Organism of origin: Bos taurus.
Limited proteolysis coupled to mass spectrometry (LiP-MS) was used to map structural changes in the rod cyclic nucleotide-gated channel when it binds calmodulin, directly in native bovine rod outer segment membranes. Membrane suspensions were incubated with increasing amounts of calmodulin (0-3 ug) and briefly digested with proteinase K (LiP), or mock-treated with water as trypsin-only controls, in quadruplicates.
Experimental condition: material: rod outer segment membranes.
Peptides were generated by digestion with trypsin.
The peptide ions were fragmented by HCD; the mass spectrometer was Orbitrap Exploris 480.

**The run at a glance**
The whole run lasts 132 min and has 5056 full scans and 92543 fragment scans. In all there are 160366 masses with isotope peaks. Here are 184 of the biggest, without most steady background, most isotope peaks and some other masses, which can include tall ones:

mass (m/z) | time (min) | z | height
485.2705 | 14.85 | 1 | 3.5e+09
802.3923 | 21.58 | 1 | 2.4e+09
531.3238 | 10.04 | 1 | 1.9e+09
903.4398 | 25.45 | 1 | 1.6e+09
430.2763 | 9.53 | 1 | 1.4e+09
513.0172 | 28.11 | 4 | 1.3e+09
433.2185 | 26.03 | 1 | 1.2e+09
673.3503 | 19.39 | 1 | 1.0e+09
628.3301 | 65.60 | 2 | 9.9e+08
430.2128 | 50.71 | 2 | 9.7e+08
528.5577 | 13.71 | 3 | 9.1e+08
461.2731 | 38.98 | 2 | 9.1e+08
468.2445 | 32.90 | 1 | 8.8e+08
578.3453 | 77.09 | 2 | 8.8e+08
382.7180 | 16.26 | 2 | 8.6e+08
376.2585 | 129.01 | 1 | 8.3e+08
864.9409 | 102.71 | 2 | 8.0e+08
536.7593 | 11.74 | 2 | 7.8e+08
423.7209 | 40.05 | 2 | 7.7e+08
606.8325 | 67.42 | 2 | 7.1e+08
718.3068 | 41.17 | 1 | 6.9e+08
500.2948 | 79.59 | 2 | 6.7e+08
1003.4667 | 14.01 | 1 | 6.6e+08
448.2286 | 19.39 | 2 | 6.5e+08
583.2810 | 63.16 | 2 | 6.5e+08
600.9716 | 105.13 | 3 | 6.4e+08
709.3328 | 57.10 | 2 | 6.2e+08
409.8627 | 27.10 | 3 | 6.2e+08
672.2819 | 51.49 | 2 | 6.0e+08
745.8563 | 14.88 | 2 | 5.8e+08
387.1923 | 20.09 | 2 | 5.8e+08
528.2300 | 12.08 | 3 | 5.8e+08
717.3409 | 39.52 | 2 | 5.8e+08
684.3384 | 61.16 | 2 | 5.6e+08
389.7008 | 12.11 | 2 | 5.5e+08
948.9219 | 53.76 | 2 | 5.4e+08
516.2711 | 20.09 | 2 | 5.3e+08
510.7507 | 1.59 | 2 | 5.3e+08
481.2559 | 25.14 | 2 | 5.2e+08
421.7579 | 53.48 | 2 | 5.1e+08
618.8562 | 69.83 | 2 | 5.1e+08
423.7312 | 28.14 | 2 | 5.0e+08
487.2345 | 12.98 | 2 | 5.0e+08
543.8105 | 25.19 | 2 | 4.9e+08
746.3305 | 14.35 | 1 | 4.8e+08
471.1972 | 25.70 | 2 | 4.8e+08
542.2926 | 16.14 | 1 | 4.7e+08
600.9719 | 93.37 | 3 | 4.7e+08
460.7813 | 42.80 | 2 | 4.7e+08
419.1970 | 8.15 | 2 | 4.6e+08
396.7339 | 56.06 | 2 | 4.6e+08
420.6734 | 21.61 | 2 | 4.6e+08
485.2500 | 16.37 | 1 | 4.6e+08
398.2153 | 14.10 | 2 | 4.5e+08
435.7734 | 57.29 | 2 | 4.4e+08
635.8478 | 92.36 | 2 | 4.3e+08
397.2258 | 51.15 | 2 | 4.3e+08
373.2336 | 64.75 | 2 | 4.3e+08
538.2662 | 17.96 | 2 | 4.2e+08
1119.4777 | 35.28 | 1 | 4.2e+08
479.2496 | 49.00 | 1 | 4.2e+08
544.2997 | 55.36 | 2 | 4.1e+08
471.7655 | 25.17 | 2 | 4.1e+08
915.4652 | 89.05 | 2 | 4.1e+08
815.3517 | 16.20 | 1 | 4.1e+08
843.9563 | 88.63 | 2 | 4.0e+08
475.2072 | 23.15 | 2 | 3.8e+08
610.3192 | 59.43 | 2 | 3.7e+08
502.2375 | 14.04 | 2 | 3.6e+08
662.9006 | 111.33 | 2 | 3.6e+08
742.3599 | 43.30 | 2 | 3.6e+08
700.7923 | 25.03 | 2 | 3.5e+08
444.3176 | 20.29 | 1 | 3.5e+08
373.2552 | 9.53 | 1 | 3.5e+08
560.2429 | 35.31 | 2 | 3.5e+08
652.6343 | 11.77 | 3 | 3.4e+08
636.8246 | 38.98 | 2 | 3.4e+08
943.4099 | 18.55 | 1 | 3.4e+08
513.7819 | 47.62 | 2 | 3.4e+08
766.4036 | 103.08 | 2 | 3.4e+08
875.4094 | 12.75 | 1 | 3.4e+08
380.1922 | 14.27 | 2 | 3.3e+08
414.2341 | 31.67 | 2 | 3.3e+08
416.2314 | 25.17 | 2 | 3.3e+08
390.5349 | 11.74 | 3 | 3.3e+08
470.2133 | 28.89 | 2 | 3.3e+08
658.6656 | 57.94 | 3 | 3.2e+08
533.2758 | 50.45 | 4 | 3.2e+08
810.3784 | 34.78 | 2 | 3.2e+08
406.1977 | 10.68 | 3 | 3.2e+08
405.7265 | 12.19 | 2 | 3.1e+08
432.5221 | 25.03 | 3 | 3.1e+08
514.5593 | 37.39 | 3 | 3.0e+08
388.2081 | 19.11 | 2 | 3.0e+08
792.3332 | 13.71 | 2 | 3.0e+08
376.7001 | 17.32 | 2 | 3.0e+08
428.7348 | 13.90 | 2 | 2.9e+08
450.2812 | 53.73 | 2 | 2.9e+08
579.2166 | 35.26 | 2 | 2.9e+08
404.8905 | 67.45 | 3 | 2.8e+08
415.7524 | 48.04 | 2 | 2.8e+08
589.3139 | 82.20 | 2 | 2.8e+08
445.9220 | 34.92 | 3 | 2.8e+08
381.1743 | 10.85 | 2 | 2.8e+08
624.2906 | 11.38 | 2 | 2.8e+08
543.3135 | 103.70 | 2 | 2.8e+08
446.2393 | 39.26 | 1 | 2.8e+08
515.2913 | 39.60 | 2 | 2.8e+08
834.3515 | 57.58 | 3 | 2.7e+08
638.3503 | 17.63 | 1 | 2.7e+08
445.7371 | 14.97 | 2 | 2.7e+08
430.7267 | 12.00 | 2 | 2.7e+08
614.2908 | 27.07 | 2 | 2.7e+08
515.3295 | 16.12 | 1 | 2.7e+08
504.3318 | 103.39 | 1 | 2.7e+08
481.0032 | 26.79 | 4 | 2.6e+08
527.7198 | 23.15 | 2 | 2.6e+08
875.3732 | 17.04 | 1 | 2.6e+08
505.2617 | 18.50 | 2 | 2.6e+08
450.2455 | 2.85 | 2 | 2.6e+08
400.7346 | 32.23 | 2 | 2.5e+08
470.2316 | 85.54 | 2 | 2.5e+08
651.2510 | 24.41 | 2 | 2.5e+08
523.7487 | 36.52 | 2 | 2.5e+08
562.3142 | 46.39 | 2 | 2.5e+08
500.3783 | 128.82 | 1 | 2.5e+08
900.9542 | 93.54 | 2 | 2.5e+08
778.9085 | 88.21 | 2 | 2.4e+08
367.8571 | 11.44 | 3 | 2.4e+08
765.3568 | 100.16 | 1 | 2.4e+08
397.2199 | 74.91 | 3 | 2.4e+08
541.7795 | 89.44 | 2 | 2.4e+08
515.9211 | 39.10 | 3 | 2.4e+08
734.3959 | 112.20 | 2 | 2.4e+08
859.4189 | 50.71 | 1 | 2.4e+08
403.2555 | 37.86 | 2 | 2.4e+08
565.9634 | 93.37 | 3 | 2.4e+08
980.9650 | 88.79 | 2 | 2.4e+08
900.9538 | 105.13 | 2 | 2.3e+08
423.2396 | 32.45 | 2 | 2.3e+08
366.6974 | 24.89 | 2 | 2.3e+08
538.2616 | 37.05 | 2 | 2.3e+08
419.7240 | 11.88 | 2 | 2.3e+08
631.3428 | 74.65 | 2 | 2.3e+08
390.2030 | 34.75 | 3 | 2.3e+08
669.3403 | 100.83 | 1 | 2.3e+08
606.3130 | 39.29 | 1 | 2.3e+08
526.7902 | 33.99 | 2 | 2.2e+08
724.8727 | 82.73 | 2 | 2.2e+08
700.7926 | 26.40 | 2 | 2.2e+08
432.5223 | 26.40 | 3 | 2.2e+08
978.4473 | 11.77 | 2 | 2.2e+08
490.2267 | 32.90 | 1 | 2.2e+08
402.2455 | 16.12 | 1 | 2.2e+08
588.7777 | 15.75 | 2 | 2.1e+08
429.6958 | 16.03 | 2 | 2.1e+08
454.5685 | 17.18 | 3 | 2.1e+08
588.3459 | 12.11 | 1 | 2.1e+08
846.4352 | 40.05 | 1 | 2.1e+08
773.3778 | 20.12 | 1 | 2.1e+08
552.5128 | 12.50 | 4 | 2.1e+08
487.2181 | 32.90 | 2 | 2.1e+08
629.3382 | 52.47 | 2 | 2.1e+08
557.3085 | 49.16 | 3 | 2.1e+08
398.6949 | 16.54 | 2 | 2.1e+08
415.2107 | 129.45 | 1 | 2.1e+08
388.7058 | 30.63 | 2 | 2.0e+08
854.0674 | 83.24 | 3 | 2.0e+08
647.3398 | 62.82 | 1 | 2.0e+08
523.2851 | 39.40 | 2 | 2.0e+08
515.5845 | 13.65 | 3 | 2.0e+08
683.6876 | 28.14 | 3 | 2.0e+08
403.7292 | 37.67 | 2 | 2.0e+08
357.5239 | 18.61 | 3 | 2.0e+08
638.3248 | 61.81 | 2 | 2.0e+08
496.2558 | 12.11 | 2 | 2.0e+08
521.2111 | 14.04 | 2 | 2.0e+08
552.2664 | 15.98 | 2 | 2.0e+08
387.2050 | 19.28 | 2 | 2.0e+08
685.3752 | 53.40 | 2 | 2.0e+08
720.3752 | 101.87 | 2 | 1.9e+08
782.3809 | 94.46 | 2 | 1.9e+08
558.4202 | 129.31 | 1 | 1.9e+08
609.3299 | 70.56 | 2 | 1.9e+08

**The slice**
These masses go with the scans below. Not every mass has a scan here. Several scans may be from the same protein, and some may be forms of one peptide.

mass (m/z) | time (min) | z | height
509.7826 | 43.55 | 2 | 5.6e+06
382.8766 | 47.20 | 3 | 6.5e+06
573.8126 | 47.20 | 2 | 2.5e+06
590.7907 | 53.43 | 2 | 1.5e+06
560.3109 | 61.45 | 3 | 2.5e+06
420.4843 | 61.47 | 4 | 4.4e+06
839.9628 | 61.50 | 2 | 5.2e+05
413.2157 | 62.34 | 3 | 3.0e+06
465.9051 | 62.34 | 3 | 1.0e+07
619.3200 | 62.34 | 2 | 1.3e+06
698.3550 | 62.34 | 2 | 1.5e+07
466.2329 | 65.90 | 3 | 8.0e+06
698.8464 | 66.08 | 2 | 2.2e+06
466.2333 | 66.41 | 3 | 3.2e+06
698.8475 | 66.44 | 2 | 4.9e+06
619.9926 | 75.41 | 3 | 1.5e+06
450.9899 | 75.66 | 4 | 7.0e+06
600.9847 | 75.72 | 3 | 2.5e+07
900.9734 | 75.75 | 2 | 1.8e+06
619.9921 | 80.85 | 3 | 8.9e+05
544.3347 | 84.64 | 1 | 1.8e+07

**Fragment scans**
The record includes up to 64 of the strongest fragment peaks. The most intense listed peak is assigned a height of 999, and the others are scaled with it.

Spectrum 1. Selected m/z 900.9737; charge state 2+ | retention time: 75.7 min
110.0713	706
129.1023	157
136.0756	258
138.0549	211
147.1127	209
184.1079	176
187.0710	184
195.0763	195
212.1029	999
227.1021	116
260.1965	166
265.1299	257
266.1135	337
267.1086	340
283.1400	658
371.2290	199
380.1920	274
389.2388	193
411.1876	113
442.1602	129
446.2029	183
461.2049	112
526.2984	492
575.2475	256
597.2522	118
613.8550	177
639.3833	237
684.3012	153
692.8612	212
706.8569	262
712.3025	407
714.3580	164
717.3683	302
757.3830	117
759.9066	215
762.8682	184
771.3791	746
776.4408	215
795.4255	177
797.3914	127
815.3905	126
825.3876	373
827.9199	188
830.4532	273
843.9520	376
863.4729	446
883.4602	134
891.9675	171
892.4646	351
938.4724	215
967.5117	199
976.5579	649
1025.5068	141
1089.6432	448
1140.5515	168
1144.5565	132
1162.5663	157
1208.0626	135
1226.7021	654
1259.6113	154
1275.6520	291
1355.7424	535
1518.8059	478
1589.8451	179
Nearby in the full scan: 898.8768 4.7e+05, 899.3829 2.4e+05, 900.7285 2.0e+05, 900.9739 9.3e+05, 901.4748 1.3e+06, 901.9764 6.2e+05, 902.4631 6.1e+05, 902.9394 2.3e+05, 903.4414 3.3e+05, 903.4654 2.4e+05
Putative peptide: NPAYEHILSHLHEIK - very strong
Matched peaks:
ion	m/z
imm. H	110.07
y1-H2O	129.10
imm. Y	136.08
y1	147.11
a2	184.11
b2-NH3	195.08
b2	212.10
y2	260.20
b3-H2O	265.13
b3-NH3	266.11
internal-EH	267.11
b3	283.14
y3-H2O	371.23
internal-EHI	380.19
y3	389.24
b4	446.20
internal-PAYE	461.20
y4	526.30
b5	575.25
y10++	613.86
y5	639.38
b12++	706.86
b6	712.30
y12++	759.91
b13-NH3++	762.87
b13++	771.38
y6	776.44
y13++	795.43
a7	797.39
b7	825.39
b14++	827.92
y14++	843.95
y7	863.47
precursor-H2O++	891.97
precursor-NH3++	892.46
b8	938.47
y8	976.56
b9	1025.51
y9	1089.64
b10-H2O	1144.56
b10	1162.57
y10	1226.70
b11	1275.65
y11	1355.74
y12	1518.81
y13	1589.85

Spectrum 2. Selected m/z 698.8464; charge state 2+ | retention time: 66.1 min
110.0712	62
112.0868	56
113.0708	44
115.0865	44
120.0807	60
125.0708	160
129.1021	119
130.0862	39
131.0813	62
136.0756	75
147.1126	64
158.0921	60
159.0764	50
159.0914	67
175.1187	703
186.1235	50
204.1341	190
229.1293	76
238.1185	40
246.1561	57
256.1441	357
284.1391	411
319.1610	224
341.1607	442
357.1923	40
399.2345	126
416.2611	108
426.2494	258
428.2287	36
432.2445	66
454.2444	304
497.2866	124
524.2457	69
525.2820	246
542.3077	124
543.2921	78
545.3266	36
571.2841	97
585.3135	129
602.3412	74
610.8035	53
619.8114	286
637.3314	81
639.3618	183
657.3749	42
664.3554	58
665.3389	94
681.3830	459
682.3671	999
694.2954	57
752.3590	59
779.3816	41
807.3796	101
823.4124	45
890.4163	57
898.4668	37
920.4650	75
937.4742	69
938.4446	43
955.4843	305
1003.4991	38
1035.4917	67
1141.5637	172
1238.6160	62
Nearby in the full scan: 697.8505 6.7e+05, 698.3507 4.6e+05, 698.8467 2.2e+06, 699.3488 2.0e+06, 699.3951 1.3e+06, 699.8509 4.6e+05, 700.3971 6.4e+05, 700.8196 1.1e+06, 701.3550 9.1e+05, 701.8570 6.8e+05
Putative peptide: GTPWGSEHLIN[Deamidated]GK - very strong
Matched peaks:
ion	m/z
imm. H	110.07
y1-H2O	129.10
y1-NH3	130.09
a2	131.08
y1	147.11
b2	159.08
imm. W	159.09
y2-H2O	186.12
y2	204.13
b3-H2O	238.12
y3	319.16
internal-PWG	341.16
y4	432.24
y5	545.33
y10++	571.28
y11-H2O++	610.80
y11++	619.81
internal-PWGSEH	694.30
y8	898.47
y9-H2O	937.47
y9	955.48
y10	1141.56
y11	1238.62

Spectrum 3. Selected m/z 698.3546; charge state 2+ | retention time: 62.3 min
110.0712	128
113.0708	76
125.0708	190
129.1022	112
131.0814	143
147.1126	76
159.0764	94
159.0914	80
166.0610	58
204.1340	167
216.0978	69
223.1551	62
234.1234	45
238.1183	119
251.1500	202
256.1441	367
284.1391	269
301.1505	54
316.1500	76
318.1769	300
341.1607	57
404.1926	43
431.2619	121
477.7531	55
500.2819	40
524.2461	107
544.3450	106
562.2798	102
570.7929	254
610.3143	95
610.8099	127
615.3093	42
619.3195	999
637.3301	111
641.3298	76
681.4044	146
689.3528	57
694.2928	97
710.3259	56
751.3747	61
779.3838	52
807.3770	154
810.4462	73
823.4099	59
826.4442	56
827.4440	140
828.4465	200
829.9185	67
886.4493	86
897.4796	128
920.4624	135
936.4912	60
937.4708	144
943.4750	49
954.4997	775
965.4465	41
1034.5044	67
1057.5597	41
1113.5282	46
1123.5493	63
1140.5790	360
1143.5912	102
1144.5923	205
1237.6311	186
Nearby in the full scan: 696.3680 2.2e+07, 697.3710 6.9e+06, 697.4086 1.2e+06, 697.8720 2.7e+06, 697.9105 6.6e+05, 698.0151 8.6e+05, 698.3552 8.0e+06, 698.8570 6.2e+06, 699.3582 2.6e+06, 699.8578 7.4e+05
Relative to scan 2, the neutral mass is about 0.98 Da lighter. The peaks in common include scan 2's b2, y1 and y2. Shifted by that mass: scan 2's y3 to 318.18, y4 to 431.26, y5 to 544.35, y8 to 897.48, y9 to 954.50.
Putative peptide: GTPWGSEHLINGK - very strong
Matched peaks:
ion	m/z
imm. H	110.07
y1-H2O	129.10
a2	131.08
y1	147.11
b2	159.08
imm. W	159.09
y2	204.13
internal-HL-CO	223.16
b3-H2O	238.12
internal-HL	251.15
internal-PW-CO	256.14
internal-PW	284.14
y3-NH3	301.15
y3	318.18
internal-PWG	341.16
y4	431.26
y9++	477.75
y5	544.35
y10-NH3++	562.28
y10++	570.79
y11-H2O++	610.31
y11-NH3++	610.81
y11++	619.32
y6	681.40
precursor-H2O++	689.35
internal-PWGSEH	694.29
y7	810.45
y8	897.48
y9-H2O	936.49
y9-NH3	937.47
y9	954.50
b9	965.45
y10-NH3	1123.55
y10	1140.58
y11	1237.63

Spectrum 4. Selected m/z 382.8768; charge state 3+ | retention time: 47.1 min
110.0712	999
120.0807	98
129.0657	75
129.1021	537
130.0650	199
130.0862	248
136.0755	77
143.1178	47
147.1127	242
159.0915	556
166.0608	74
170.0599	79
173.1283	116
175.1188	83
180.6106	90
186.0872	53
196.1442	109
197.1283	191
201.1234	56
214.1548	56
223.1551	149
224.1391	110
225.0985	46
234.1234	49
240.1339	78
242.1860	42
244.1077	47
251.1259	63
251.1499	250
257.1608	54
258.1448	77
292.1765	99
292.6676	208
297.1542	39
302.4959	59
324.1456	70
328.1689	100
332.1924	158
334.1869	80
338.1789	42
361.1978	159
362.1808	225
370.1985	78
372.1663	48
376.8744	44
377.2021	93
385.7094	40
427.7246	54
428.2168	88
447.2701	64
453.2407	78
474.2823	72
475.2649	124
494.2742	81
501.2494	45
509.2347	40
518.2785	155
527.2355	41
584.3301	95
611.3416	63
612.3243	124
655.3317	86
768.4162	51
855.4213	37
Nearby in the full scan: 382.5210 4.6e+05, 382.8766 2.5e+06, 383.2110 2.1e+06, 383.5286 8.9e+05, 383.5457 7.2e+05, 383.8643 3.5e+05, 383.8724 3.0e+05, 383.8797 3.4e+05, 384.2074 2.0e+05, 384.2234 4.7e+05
Putative peptide: QLHLHWGQK - very strong
Matched peaks:
ion	m/z
imm. H	110.07
y1-H2O	129.10
y1-NH3	130.09
y1	147.11
imm. W	159.09
internal-GQ	186.09
a2	214.15
internal-LH-CO	223.16
b2-H2O	224.14
internal-WG	244.11
y4-NH3++	251.13
internal-LH	251.15
y2-H2O	257.16
y2-NH3	258.14
y7+++	302.50
internal-HW	324.15
y5++	328.17
y3	332.19
b3-H2O	361.20
b3-NH3	362.18
internal-WGQ	372.17
precursor-H2O+++	376.87
precursor-NH3+++	377.20
b7-H2O++	427.72
b7-NH3++	428.22
y7++	453.24
b4-H2O	474.28
b4-NH3	475.26
y4-NH3	501.25
b5-H2O	611.34
b5-NH3	612.32
y5	655.33
y6	768.42
b7-NH3	855.42

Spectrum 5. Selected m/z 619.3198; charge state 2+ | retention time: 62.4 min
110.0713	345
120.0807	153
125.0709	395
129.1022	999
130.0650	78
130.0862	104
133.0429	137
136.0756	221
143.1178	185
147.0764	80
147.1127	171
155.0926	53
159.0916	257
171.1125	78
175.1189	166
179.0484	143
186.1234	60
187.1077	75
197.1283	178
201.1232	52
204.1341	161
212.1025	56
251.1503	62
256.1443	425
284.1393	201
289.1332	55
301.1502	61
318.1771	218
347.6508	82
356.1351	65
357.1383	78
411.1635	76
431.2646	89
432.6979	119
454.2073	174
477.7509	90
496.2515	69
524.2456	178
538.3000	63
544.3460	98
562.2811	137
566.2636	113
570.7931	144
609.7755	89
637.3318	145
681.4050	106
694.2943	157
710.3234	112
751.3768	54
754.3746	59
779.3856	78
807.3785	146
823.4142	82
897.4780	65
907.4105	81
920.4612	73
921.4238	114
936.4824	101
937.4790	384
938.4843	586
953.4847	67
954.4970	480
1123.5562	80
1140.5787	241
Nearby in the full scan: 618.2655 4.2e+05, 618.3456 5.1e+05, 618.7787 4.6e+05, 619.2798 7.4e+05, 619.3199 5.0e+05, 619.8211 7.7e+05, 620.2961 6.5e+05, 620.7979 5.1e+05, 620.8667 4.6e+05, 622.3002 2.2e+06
Relative to scan 3, the neutral mass is about 158.07 Da lighter. The two peak together, so the shorter may have broken off the longer in the ion source. The peaks in common include scan 3's y4, y5, y6, y8, y9, y9++, y10 and y10++. Shifted by that mass: scan 3's b9 to 807.38 (b7 here).
Putative peptide: PWGSEHLINGK - very strong
Matched peaks:
ion	m/z
imm. H	110.07
y1-H2O	129.10
y1-NH3	130.09
y1	147.11
imm. W	159.09
y2-H2O	186.12
y2-NH3	187.11
y2	204.13
internal-HL	251.15
a2	256.14
b2	284.14
y3-NH3	301.15
y3	318.18
b6++	347.65
internal-GSEH	411.16
y4	431.26
y9++	477.75
y5	544.35
y10-NH3++	562.28
y10++	570.79
y6	681.41
b6	694.29
a7	779.39
b7	807.38
y8	897.48
b8	920.46
y9-H2O	936.48
y9-NH3	937.48
y9	954.50
y10-NH3	1123.56
y10	1140.58

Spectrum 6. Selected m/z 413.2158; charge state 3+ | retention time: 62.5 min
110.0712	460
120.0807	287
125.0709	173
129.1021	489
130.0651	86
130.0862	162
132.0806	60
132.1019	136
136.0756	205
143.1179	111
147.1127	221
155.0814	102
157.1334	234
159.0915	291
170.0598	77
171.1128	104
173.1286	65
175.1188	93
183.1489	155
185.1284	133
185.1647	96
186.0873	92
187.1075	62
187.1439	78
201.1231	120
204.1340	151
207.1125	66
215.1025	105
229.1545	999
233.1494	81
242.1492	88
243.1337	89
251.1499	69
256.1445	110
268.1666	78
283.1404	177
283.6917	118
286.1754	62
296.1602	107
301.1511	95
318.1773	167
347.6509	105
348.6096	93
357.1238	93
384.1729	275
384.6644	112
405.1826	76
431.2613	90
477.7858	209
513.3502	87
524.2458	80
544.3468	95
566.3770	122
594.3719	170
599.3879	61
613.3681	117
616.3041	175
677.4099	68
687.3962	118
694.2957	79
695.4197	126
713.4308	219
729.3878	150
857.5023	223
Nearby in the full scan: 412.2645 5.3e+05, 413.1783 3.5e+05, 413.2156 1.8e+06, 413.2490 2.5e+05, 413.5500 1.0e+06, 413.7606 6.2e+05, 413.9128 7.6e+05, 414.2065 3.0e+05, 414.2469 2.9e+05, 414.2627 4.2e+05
Same neutral mass as scan 5, at another charge and at about the same time. Recurring here: that scan's b6, b6++, y1, y2, y3, y4 and y5.
Putative peptide: PWGSEHLINGK - very strong
Matched peaks:
ion	m/z
imm. H	110.07
y1-H2O	129.10
y1-NH3	130.09
y1	147.11
imm. W	159.09
y2-NH3	187.11
y2	204.13
a2	256.14
y3-NH3	301.15
y3	318.18
b6++	347.65
y4	431.26
y5	544.35
b6	694.30

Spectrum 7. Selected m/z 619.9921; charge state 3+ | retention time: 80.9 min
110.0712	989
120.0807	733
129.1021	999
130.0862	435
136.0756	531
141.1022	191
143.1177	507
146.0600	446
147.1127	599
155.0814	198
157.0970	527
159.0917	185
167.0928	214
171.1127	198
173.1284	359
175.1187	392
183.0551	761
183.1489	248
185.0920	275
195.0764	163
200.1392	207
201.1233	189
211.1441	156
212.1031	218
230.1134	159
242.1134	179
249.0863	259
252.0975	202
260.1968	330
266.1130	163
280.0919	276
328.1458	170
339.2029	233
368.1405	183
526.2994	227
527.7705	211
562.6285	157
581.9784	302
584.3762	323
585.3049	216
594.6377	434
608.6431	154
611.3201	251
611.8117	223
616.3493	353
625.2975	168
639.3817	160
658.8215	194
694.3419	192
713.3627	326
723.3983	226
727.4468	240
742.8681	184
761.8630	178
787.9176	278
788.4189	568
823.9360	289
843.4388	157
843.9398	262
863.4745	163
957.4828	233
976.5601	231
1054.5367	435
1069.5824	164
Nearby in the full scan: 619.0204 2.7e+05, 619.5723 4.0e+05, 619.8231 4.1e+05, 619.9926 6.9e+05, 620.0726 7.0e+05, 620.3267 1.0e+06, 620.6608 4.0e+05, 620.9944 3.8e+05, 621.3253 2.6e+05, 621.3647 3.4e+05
Against scan 1, this peptide measures about 57.02 Da heavier. Shared peaks include scan 1's b2, y1, y2, y4, y5, y7 and y8. Moved by the same mass, divided by the ion's charge: scan 1's y12++ to 788.42, y13++ to 823.94.
Putative peptide: NPAYEH[Carbamidomethyl]ILSHLHEIK - moderate; NPAYE[Carbamidomethyl]HILSHLHEIK - very weak
Matched peaks under the best match:
ion	m/z
imm. H	110.07
y1-H2O	129.10
y1-NH3	130.09
imm. Y	136.08
y1	147.11
b2-NH3	195.08
b2	212.10
y2	260.20
b3-NH3	266.11
y4	526.30
y14+++	581.98
y5	639.38
y12++	788.42
y13++	823.94
y7	863.47
y8	976.56

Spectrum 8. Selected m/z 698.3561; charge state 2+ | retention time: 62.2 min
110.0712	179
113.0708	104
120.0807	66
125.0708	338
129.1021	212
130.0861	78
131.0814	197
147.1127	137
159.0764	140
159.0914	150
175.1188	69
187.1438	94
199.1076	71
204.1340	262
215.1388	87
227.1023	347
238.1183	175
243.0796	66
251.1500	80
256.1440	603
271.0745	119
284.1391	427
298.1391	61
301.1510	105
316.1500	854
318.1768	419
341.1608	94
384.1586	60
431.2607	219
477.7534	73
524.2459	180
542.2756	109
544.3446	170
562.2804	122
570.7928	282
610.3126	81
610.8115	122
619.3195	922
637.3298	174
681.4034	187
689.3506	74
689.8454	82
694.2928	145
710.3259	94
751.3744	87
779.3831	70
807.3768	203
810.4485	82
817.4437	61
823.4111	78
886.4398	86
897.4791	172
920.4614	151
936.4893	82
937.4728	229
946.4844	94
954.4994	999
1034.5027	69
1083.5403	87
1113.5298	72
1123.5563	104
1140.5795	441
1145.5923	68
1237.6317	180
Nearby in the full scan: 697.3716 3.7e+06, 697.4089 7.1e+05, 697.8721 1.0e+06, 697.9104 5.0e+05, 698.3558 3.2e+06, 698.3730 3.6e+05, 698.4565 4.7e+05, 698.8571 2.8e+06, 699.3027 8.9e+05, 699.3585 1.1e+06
Same precursor as scan 3 and at about the same time. Shared peaks include scan 3's y7, y8, y9, y9++, y10, y10++, y11 and y11++.
Putative peptide: GTPWGSEHLINGK - very strong
Matched peaks:
ion	m/z
imm. H	110.07
y1-H2O	129.10
y1-NH3	130.09
a2	131.08
y1	147.11
b2	159.08
imm. W	159.09
internal-TP	199.11
y2	204.13
b3-H2O	238.12
internal-HL	251.15
internal-PW-CO	256.14
internal-PW	284.14
y3-NH3	301.15
y3	318.18
internal-PWG	341.16
y4	431.26
y9++	477.75
y5	544.34
y10-NH3++	562.28
y10++	570.79
y11-H2O++	610.31
y11-NH3++	610.81
y11++	619.32
y6	681.40
precursor-H2O++	689.35
precursor-NH3++	689.85
internal-PWGSEH	694.29
y7	810.45
y8	897.48
y9-H2O	936.49
y9-NH3	937.47
y9	954.50
y10-NH3	1123.56
y10	1140.58
y11	1237.63

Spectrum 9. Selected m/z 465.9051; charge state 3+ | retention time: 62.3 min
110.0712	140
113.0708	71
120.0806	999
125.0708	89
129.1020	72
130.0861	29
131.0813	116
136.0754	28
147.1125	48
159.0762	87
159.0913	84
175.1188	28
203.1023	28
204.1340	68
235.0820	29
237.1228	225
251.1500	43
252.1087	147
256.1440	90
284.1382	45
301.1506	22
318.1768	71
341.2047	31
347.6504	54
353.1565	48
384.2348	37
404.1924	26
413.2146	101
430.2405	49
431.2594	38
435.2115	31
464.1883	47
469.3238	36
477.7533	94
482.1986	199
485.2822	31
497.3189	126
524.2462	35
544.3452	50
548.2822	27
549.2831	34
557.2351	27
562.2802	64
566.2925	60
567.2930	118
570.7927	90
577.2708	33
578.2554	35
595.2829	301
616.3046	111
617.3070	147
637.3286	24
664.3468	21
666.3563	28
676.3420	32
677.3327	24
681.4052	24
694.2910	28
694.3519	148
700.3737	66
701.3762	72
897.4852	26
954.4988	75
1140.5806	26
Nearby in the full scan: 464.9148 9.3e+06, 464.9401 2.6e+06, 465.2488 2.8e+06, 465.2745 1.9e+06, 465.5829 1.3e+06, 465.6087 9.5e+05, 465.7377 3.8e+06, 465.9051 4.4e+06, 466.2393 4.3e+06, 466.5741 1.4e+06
The same neutral mass as scan 3, in a different charge state and at about the same time. Shared peaks include scan 3's y4, y5, y6, y8, y9, y9++, y10 and y10++.
Putative peptide: GTPWGSEHLINGK - very strong
Matched peaks:
ion	m/z
imm. H	110.07
y1-H2O	129.10
y1-NH3	130.09
a2	131.08
y1	147.11
b2	159.08
imm. W	159.09
y2	204.13
y3-NH3	301.15
y3	318.18
y6++	341.20
y11+++	413.21
y4	431.26
y9++	477.75
y5	544.35
internal-PWGSE	557.24
y10-NH3++	562.28
y10++	570.79
y6	681.41
internal-PWGSEH	694.29
y8	897.49
y9	954.50
y10	1140.58

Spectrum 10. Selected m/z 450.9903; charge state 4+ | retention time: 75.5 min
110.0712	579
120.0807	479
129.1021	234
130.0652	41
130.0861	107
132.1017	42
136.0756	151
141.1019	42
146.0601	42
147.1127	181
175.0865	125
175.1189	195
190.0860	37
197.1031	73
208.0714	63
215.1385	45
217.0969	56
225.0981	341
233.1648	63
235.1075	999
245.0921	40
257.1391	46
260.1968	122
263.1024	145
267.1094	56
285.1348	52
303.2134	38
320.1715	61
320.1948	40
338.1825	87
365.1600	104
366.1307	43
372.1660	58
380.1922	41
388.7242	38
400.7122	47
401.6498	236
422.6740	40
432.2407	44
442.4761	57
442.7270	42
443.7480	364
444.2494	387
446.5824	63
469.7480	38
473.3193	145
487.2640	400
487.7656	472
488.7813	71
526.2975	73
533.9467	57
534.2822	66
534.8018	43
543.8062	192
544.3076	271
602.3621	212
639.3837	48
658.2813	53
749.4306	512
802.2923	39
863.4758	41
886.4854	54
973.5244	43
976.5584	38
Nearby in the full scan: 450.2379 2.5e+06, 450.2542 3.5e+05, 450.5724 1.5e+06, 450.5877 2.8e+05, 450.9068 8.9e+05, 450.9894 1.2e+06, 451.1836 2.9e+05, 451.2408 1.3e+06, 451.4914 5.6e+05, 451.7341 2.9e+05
The same neutral mass as scan 1, at another charge and at about the same time. Shared peaks include scan 1's y1, y2, y4, y5, y7 and y8.
Putative peptide: NPAYEHILSHLHEIK - very strong
Matched peaks:
ion	m/z
imm. H	110.07
y1-H2O	129.10
y1-NH3	130.09
imm. Y	136.08
y1	147.11
y2	260.20
y5++	320.19
y6++	388.72
y7++	432.24
y8++	488.78
y4	526.30
y5	639.38
y7	863.48
y8	976.56
Probably co-isolated: DFISHFEGLKR (3+), giving y1 175.12, b2 263.10, y2 303.21, y4 473.32, y5 602.36, y6 749.43, y7 886.49, y8 973.52

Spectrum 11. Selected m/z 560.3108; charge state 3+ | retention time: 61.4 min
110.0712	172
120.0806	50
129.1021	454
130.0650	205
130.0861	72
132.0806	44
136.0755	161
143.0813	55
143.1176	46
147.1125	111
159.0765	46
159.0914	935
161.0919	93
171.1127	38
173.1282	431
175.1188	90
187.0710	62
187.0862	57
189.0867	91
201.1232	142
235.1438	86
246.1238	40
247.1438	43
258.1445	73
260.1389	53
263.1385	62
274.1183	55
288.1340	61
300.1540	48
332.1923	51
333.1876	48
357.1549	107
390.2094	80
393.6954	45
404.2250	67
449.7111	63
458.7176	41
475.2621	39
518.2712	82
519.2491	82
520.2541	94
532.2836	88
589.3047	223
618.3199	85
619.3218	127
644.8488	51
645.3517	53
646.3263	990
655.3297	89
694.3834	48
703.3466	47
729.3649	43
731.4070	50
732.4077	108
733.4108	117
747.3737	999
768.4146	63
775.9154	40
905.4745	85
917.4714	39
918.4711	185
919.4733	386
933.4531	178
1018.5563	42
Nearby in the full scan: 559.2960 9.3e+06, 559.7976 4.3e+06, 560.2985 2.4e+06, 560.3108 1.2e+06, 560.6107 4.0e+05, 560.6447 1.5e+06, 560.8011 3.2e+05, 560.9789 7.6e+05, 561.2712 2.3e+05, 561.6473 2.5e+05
Compared with scan 4, this peptide measures about 532.30 Da heavier. Recurring here: that scan's y1, y3, y5 and y6.
Putative peptide: KYVAAQLHLHWGQK - very strong
Matched peaks:
ion	m/z
imm. H	110.07
y1-H2O	129.10
y1-NH3	130.09
imm. Y	136.08
y1	147.11
imm. W	159.09
y2-NH3	258.14
y3	332.19
y4	518.27
y11++	644.85
y11++ isotope	645.35
y5	655.33
y12++	694.38
y6	768.41
y13++	775.92
y7	905.47
y8	1018.56
Probably co-isolated: SLGELVEGTGR (2+), giving y1 175.12, b2 201.12, y3 333.19, y4 390.21, y5 519.25, y6 618.32, y7 731.41, y9 917.47

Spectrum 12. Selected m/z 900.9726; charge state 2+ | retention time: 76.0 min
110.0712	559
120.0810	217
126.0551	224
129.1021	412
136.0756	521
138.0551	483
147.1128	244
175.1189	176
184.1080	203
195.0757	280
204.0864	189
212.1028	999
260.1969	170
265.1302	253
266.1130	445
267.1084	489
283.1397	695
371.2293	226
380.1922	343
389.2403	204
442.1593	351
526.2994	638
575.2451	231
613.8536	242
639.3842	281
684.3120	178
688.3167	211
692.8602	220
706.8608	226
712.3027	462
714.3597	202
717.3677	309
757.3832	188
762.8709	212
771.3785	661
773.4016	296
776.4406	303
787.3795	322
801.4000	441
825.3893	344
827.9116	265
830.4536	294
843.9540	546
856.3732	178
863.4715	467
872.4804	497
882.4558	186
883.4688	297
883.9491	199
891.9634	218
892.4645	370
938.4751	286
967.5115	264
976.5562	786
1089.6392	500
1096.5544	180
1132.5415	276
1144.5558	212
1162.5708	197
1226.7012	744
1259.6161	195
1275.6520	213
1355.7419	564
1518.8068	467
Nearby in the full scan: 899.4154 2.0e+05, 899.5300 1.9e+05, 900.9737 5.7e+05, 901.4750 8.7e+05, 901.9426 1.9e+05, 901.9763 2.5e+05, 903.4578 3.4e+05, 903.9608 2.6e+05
The same neutral mass as scan 10, in a different charge state. Recurring here: scan 10's y1, y2, y4, y5, y7 and y8.
Putative peptide: NPAYEHILSHLHEIK - very strong
Matched peaks:
ion	m/z
imm. H	110.07
y1-H2O	129.10
imm. Y	136.08
y1	147.11
a2	184.11
b2-NH3	195.08
b2	212.10
y2	260.20
b3-H2O	265.13
b3-NH3	266.11
internal-EH	267.11
b3	283.14
y3-H2O	371.23
internal-EHI	380.19
y3	389.24
y4	526.30
b5	575.25
y10++	613.85
y5	639.38
a6	684.31
b12++	706.86
b6	712.30
b13-NH3++	762.87
b13++	771.38
y6	776.44
b7	825.39
b14++	827.91
y14++	843.95
y7	863.47
precursor-H2O++	891.96
precursor-NH3++	892.46
b8	938.48
y8	976.56
y9	1089.64
b10-H2O	1144.56
b10	1162.57
y10	1226.70
b11	1275.65
y11	1355.74
y12	1518.81

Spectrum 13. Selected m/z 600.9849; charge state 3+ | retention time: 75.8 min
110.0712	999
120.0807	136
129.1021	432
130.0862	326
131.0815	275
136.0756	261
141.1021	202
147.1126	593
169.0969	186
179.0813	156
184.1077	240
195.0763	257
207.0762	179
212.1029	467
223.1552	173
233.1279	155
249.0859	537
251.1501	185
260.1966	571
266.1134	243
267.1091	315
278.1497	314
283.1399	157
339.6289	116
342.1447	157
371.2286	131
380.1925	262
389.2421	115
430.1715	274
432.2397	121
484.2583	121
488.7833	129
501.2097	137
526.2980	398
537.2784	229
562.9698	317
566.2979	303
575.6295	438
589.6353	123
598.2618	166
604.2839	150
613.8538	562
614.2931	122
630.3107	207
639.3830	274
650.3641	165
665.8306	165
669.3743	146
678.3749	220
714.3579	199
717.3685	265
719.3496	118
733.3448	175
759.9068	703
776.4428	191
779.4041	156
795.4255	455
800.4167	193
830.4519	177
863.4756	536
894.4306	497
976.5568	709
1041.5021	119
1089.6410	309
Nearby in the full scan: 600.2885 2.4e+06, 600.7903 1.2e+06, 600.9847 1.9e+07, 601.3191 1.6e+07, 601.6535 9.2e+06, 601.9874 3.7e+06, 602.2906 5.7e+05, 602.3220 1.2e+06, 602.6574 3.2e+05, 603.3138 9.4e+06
The same neutral mass as scan 1, at another charge and at about the same time. The peaks in common include scan 1's y5, y6, y7, y8, y9, y10++, y12++ and y13++.
Putative peptide: NPAYEHILSHLHEIK - very strong
Matched peaks:
ion	m/z
imm. H	110.07
y1-H2O	129.10
y1-NH3	130.09
imm. Y	136.08
internal-PA-CO	141.10
y1	147.11
internal-PA	169.10
a2	184.11
b2-NH3	195.08
b2	212.10
internal-HI-CO	223.16
internal-HI	251.15
y2	260.20
b3-NH3	266.11
internal-EH	267.11
b3	283.14
y3-H2O	371.23
internal-EHI	380.19
y3	389.24
internal-YEH	430.17
y7++	432.24
y8++	488.78
internal-AYEH	501.21
y4	526.30
y14+++	562.97
internal-PAYEH	598.26
y10++	613.85
y5	639.38
y11-H2O++	669.37
y11++	678.37
y12++	759.91
y6	776.44
y13++	795.43
y7	863.48
y8	976.56
y9	1089.64

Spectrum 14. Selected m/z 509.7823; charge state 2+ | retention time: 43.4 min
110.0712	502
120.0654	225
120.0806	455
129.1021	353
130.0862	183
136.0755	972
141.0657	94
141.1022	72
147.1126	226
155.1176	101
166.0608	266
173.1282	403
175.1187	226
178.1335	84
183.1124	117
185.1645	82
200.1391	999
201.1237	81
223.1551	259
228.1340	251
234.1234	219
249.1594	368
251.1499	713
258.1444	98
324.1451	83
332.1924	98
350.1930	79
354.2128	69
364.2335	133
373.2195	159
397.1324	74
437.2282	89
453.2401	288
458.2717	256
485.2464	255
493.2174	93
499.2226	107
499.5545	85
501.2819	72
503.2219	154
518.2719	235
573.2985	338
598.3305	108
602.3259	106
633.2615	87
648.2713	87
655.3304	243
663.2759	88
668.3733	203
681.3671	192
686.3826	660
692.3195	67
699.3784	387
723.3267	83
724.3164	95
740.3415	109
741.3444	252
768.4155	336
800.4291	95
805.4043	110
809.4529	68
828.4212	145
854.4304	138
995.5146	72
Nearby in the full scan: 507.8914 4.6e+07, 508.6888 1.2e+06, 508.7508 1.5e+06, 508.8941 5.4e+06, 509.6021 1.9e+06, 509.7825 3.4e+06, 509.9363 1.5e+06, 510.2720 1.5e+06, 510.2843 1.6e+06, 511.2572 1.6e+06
Relative to scan 4, this peptide measures about 128.06 Da lighter. The peaks in common include scan 4's y1, y3, y5, y6 and y7++.
Putative peptide: LHLHWGQK - very strong
Matched peaks:
ion	m/z
imm. H	110.07
y1-H2O	129.10
y1-NH3	130.09
y1	147.11
a2	223.16
b2	251.15
y2-NH3	258.14
y3	332.19
b3	364.23
internal-LHW	437.23
y7++	453.24
y4	518.27
y5	655.33
y6	768.42

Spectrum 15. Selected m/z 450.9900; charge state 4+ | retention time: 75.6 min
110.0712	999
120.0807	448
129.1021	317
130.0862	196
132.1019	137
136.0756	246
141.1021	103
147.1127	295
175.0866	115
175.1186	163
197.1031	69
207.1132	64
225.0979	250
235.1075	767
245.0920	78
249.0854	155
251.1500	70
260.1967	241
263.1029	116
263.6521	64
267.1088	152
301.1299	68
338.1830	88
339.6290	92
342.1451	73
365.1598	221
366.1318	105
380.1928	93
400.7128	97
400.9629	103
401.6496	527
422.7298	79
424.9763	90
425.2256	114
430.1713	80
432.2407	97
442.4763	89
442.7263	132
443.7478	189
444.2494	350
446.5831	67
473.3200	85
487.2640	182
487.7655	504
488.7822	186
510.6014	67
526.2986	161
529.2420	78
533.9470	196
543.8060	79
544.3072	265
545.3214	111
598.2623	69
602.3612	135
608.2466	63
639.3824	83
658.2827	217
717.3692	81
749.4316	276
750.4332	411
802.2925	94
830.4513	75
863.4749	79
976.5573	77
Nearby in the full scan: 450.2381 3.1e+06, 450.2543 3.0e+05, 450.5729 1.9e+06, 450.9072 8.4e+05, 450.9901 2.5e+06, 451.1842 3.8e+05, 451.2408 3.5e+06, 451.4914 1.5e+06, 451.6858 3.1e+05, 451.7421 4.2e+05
Same neutral mass as scan 12, at another charge and at about the same time. Shared peaks include scan 12's y1, y2, y4, y5, y7 and y8.
Putative peptide: NPAYEHILSHLHEIK - very strong
Matched peaks:
ion	m/z
imm. H	110.07
y1-H2O	129.10
y1-NH3	130.09
imm. Y	136.08
y1	147.11
y2	260.20
y4++	263.65
internal-LSH	338.18
internal-EHI	380.19
internal-YEH	430.17
y7++	432.24
y8++	488.78
y4	526.30
y9++	545.32
internal-PAYEH	598.26
y5	639.38
y7	863.47
y8	976.56

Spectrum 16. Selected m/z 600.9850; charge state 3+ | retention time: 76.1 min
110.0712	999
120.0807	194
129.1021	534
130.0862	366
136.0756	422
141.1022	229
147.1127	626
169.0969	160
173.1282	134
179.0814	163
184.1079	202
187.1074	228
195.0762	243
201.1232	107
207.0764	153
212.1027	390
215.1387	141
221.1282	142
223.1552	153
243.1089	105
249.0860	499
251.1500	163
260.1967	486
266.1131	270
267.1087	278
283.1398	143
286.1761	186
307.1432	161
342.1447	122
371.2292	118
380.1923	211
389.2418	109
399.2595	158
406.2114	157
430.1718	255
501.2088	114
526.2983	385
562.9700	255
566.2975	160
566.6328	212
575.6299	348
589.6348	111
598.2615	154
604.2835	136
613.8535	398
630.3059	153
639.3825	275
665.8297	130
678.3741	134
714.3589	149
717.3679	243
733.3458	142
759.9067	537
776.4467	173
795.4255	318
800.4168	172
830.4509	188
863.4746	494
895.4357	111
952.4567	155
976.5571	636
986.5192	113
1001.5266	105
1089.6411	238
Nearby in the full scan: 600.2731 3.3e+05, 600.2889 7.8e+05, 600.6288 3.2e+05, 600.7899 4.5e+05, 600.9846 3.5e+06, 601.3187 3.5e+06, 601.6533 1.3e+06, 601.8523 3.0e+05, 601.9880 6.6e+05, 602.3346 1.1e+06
The same precursor as scan 13 and at about the same time. Recurring here: scan 13's y7, y8, y9, y10++, y11++, y12++, y13++ and y14+++.
Putative peptide: NPAYEHILSHLHEIK - very strong
Matched peaks:
ion	m/z
imm. H	110.07
y1-H2O	129.10
y1-NH3	130.09
imm. Y	136.08
internal-PA-CO	141.10
y1	147.11
internal-PA	169.10
internal-LS-CO	173.13
a2	184.11
b2-NH3	195.08
internal-LS	201.12
b2	212.10
internal-HI-CO	223.16
internal-HI	251.15
y2	260.20
b3-NH3	266.11
internal-EH	267.11
b3	283.14
y3-H2O	371.23
internal-EHI	380.19
y3	389.24
internal-YEH	430.17
internal-AYEH	501.21
y4	526.30
y14+++	562.97
internal-PAYEH	598.26
y10++	613.85
y5	639.38
y11++	678.37
y12++	759.91
y6	776.45
y13++	795.43
y7	863.47
y8	976.56
y9	1089.64

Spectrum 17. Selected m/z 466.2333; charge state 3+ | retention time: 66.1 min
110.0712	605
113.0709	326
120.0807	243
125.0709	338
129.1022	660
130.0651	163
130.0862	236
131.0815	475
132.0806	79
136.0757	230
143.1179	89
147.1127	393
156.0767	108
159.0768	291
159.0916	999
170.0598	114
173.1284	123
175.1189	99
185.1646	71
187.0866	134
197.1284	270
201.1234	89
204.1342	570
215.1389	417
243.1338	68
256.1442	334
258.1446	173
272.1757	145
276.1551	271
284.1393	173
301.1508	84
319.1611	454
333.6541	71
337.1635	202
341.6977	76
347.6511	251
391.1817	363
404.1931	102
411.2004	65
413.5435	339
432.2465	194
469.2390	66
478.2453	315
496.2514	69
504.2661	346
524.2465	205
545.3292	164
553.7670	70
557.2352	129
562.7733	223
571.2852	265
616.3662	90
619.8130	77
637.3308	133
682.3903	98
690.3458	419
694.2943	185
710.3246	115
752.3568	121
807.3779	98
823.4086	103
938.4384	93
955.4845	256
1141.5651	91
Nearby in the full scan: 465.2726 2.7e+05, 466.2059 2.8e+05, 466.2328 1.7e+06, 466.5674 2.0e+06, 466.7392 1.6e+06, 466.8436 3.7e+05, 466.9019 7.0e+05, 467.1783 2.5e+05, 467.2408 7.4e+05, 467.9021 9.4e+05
Same neutral mass as scan 2, in a different charge state and at about the same time. The peaks in common include that scan's y2, y3, y4, y5, y9, y10, y10++ and y11++.
Putative peptide: GTPWGSEHLIN[Deamidated]GK - very strong
Matched peaks:
ion	m/z
imm. H	110.07
y1-H2O	129.10
y1-NH3	130.09
a2	131.08
y1	147.11
b2	159.08
imm. W	159.09
y2	204.13
internal-PW-CO	256.14
internal-PW	284.14
y3-H2O	301.15
y3	319.16
y6++	341.70
y11+++	413.54
y4	432.25
y9-H2O++	469.24
y9++	478.25
y5	545.33
internal-PWGSE	557.24
y10-NH3++	562.77
y10++	571.29
y11++	619.81
y6	682.39
internal-PWGSEH	694.29
y9	955.48
y10	1141.57

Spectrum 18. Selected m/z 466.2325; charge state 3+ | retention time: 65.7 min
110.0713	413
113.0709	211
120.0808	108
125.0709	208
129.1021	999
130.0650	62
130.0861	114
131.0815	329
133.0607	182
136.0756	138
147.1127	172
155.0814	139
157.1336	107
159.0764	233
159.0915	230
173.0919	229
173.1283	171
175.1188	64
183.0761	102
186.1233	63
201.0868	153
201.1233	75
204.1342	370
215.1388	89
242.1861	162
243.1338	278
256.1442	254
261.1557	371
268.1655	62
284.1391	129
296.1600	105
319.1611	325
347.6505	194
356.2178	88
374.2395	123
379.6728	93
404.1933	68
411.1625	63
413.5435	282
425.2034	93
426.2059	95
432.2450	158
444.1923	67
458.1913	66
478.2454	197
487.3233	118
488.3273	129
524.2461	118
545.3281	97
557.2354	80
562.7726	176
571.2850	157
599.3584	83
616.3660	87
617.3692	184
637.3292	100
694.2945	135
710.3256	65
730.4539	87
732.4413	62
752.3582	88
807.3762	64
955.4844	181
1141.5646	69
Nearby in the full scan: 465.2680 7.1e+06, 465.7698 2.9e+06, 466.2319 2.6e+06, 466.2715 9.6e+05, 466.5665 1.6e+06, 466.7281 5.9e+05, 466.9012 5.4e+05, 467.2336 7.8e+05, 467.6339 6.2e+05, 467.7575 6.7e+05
The same precursor as scan 17 and at about the same time. Shared peaks include that scan's y3, y4, y5, y9, y9++, y10, y10++ and y11+++.
Putative peptide: GTPWGSEHLIN[Deamidated]GK - very strong
Matched peaks:
ion	m/z
imm. H	110.07
y1-H2O	129.10
y1-NH3	130.09
a2	131.08
y1	147.11
b2	159.08
imm. W	159.09
y2-H2O	186.12
y2	204.13
y3	319.16
internal-GSEH	411.16
y11+++	413.54
y4	432.25
y9++	478.25
y5	545.33
internal-PWGSE	557.24
y10-NH3++	562.77
y10++	571.29
internal-PWGSEH	694.29
y9	955.48
y10	1141.56

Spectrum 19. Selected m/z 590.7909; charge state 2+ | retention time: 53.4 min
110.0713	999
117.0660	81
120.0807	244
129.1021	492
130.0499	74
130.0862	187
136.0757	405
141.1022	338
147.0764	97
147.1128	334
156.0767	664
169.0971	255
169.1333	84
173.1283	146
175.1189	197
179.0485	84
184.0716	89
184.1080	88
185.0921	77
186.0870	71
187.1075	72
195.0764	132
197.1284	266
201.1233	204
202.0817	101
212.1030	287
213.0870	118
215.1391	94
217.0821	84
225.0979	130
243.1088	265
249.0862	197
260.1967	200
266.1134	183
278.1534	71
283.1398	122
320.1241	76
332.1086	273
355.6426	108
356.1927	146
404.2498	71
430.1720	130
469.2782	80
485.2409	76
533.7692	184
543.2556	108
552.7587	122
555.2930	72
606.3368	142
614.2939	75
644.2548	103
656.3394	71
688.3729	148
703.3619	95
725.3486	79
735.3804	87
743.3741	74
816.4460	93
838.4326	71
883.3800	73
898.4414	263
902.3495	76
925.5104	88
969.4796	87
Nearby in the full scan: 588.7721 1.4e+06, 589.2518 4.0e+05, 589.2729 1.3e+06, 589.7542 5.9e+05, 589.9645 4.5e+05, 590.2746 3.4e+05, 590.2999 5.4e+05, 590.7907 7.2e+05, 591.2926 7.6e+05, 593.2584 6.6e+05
Against scan 12, the neutral mass is about 620.36 Da lighter. Shared peaks include that scan's b2 and b3. Shifted by that mass: that scan's y6 to 156.08 (y1 here), y7 to 243.11 (y2 here), y8 to 356.19 (y3 here), y9 to 469.28 (y4 here), y10 to 606.34 (y5 here).
Putative peptide: NPAYEHILSH - very strong
Matched peaks:
ion	m/z
imm. H	110.07
imm. Y	136.08
internal-PA-CO	141.10
y1	156.08
internal-PA	169.10
internal-LS-CO	173.13
a2	184.11
b2-NH3	195.08
internal-LS	201.12
b2	212.10
y2-H2O	225.10
y2	243.11
b3-NH3	266.11
b3	283.14
y3	356.19
internal-YEH	430.17
y4	469.28
y8++	485.24
y9++	533.77
internal-YEHI	543.26
y5	606.34
y6	735.38
y7	898.44
y8	969.48

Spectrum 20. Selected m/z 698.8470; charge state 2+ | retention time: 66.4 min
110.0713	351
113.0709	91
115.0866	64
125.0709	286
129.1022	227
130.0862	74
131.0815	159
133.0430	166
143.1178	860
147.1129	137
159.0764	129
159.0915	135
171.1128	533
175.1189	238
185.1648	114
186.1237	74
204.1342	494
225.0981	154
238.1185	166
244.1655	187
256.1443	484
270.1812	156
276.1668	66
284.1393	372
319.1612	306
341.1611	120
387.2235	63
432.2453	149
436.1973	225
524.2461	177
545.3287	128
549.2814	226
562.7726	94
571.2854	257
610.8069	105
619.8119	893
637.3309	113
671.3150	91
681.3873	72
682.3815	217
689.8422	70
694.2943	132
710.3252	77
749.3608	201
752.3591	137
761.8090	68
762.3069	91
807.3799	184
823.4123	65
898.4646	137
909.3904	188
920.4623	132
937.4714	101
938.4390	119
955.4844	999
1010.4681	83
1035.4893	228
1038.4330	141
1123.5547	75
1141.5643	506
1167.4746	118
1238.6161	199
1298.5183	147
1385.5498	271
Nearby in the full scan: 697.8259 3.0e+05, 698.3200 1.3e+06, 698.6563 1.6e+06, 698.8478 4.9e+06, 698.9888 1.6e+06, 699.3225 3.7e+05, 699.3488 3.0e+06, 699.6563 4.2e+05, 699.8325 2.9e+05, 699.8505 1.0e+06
Same precursor as scan 2 and at about the same time. Shared peaks include scan 2's y4, y5, y8, y9, y10, y10++, y11 and y11++.
Putative peptide: GTPWGSEHLIN[Deamidated]GK - very strong
Matched peaks:
ion	m/z
imm. H	110.07
y1-H2O	129.10
y1-NH3	130.09
a2	131.08
y1	147.11
b2	159.08
imm. W	159.09
y2-H2O	186.12
y2	204.13
b3-H2O	238.12
internal-PW-CO	256.14
internal-PW	284.14
y3	319.16
internal-PWG	341.16
y4	432.25
y5	545.33
y10-NH3++	562.77
y10++	571.29
y11-H2O++	610.81
y11++	619.81
y6	682.38
precursor-H2O++	689.84
internal-PWGSEH	694.29
y8	898.46
y9-H2O	937.47
y9	955.48
y10-H2O	1123.55
y10	1141.56
y11	1238.62

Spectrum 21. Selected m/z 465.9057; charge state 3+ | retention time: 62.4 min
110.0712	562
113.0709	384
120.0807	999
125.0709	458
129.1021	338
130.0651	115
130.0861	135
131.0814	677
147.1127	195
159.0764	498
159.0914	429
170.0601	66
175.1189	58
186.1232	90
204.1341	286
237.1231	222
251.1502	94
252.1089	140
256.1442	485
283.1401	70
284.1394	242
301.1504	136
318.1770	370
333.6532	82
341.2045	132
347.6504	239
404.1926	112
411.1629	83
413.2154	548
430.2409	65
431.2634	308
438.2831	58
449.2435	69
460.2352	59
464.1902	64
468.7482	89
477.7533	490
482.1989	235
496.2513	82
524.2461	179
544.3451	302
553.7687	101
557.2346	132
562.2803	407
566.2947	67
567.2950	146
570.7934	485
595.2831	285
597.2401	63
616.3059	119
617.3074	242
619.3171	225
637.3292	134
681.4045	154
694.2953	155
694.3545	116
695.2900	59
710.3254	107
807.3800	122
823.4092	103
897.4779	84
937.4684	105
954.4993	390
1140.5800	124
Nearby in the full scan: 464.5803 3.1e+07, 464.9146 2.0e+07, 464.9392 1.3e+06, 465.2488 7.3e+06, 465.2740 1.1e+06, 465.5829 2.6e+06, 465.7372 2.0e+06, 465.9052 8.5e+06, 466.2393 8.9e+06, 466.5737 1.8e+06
Same neutral mass as scan 3, at another charge and at about the same time. Recurring here: scan 3's y5, y6, y8, y9, y9++, y10, y10++ and y11++.
Putative peptide: GTPWGSEHLINGK - very strong
Matched peaks:
ion	m/z
imm. H	110.07
y1-H2O	129.10
y1-NH3	130.09
a2	131.08
y1	147.11
b2	159.08
imm. W	159.09
y2-H2O	186.12
y2	204.13
internal-HL	251.15
internal-PW-CO	256.14
internal-PW	284.14
y3-NH3	301.15
y3	318.18
y6++	341.20
internal-GSEH	411.16
y11+++	413.22
y4	431.26
y8++	449.24
y9-H2O++	468.75
y9++	477.75
y5	544.35
internal-PWGSE	557.23
y10-NH3++	562.28
y10++	570.79
y11++	619.32
y6	681.40
internal-PWGSEH	694.30
y8	897.48
y9-NH3	937.47
y9	954.50
y10	1140.58

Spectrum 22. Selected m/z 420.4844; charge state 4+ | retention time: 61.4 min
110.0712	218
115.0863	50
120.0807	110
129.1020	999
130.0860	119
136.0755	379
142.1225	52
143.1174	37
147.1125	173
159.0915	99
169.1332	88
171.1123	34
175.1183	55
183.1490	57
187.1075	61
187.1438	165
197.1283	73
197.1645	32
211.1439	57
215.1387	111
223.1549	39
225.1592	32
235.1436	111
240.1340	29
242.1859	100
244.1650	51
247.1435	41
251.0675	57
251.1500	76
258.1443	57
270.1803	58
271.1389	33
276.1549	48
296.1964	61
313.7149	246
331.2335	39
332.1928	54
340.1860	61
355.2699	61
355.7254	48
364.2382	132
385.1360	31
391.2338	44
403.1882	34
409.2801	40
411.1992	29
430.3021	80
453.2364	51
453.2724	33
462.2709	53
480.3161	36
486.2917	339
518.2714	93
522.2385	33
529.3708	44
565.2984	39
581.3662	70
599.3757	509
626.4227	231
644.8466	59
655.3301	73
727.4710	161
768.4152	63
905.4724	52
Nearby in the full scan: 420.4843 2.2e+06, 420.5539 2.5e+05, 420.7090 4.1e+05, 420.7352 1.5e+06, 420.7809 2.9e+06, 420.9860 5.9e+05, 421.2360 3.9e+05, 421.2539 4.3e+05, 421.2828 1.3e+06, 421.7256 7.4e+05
Same neutral mass as scan 11, at another charge and at about the same time. The peaks in common include that scan's y1, y3, y4, y5, y6, y7 and y11++.
Putative peptide: KYVAAQLHLHWGQK - very strong
Matched peaks:
ion	m/z
imm. H	110.07
y1-H2O	129.10
y1-NH3	130.09
imm. Y	136.08
y1	147.11
imm. W	159.09
y2-NH3	258.14
internal-AAQ	271.14
y3	332.19
b3	391.23
y7++	453.24
b4	462.27
y4	518.27
y9-NH3++	565.30
y11++	644.85
y5	655.33
y6	768.42
y7	905.47

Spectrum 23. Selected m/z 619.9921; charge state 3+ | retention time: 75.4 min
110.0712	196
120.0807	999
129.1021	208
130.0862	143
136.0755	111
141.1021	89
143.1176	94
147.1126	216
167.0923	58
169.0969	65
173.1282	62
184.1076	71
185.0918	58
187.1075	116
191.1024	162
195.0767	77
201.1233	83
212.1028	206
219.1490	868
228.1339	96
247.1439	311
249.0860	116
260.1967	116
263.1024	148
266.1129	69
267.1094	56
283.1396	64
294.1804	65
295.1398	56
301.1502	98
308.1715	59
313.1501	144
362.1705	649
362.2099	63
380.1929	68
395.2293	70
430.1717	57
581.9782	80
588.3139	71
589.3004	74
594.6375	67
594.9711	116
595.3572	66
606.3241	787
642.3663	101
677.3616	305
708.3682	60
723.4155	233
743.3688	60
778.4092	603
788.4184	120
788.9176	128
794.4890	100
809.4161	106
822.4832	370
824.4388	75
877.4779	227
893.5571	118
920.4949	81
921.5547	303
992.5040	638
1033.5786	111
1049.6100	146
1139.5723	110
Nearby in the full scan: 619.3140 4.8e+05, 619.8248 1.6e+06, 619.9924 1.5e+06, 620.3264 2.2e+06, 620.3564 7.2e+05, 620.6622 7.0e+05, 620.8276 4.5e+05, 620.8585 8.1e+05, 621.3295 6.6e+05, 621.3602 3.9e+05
Putative peptide: NPAYEHILSH[Carbamidomethyl]LHEIK - very weak; NPAYEHILSHLH[Carbamidomethyl]EIK - very weak
Matched peaks under the best match:
ion	m/z
imm. H	110.07
y1-H2O	129.10
y1-NH3	130.09
imm. Y	136.08
y1	147.11
a2	184.11
b2-NH3	195.08
b2	212.10
y2	260.20
b3-NH3	266.11
b3	283.14
y14+++	581.98
y10++	642.37
y12++	788.42
y12++ isotope	788.92
y7	920.49
y8	1033.58

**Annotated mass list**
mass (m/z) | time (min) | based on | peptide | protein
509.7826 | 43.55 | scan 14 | LHLHWGQK | CA14
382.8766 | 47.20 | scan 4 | QLHLHWGQK | CA14
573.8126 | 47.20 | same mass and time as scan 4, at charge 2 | QLHLHWGQK | CA14
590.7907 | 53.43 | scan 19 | NPAYEHILSH | CA14
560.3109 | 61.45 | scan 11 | KYVAAQLHLHWGQK | CA14
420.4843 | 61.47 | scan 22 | KYVAAQLHLHWGQK | CA14
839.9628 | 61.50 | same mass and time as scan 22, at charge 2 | KYVAAQLHLHWGQK | CA14
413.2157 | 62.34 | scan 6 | PWGSEHLINGK | CA14
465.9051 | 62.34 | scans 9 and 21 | GTPWGSEHLINGK | CA14
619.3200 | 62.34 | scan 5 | PWGSEHLINGK | CA14
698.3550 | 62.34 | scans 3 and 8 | GTPWGSEHLINGK | CA14
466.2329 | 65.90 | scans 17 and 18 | GTPWGSEHLIN[Deamidated]GK | CA14
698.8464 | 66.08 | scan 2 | GTPWGSEHLIN[Deamidated]GK | CA14
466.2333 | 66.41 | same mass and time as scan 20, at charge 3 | GTPWGSEHLIN[Deamidated]GK | CA14
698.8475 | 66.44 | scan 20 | GTPWGSEHLIN[Deamidated]GK | CA14
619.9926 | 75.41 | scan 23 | NPAYEHILSH[Carbamidomethyl]LHEIK (only a guess) | CA14, if the peptide is right
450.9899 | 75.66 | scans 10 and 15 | NPAYEHILSHLHEIK | CA14
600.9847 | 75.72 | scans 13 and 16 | NPAYEHILSHLHEIK | CA14
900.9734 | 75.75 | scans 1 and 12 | NPAYEHILSHLHEIK | CA14
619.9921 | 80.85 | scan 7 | NPAYEH[Carbamidomethyl]ILSHLHEIK (uncertain) | CA14, if the peptide is right
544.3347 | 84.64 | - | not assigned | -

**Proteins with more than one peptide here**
- Scans 1, 2, 3, 4, 5, 6, 8, 9, 10, 11, 12, 13, 14, 15, 16, 17, 18, 19, 20, 21 and 22: 7 peptides of carbonic anhydrase (CA14, E1BHD3). These scans cover residues 102-128 and 171-185 of its 329 residues. Scans 7 and 23 may belong here too.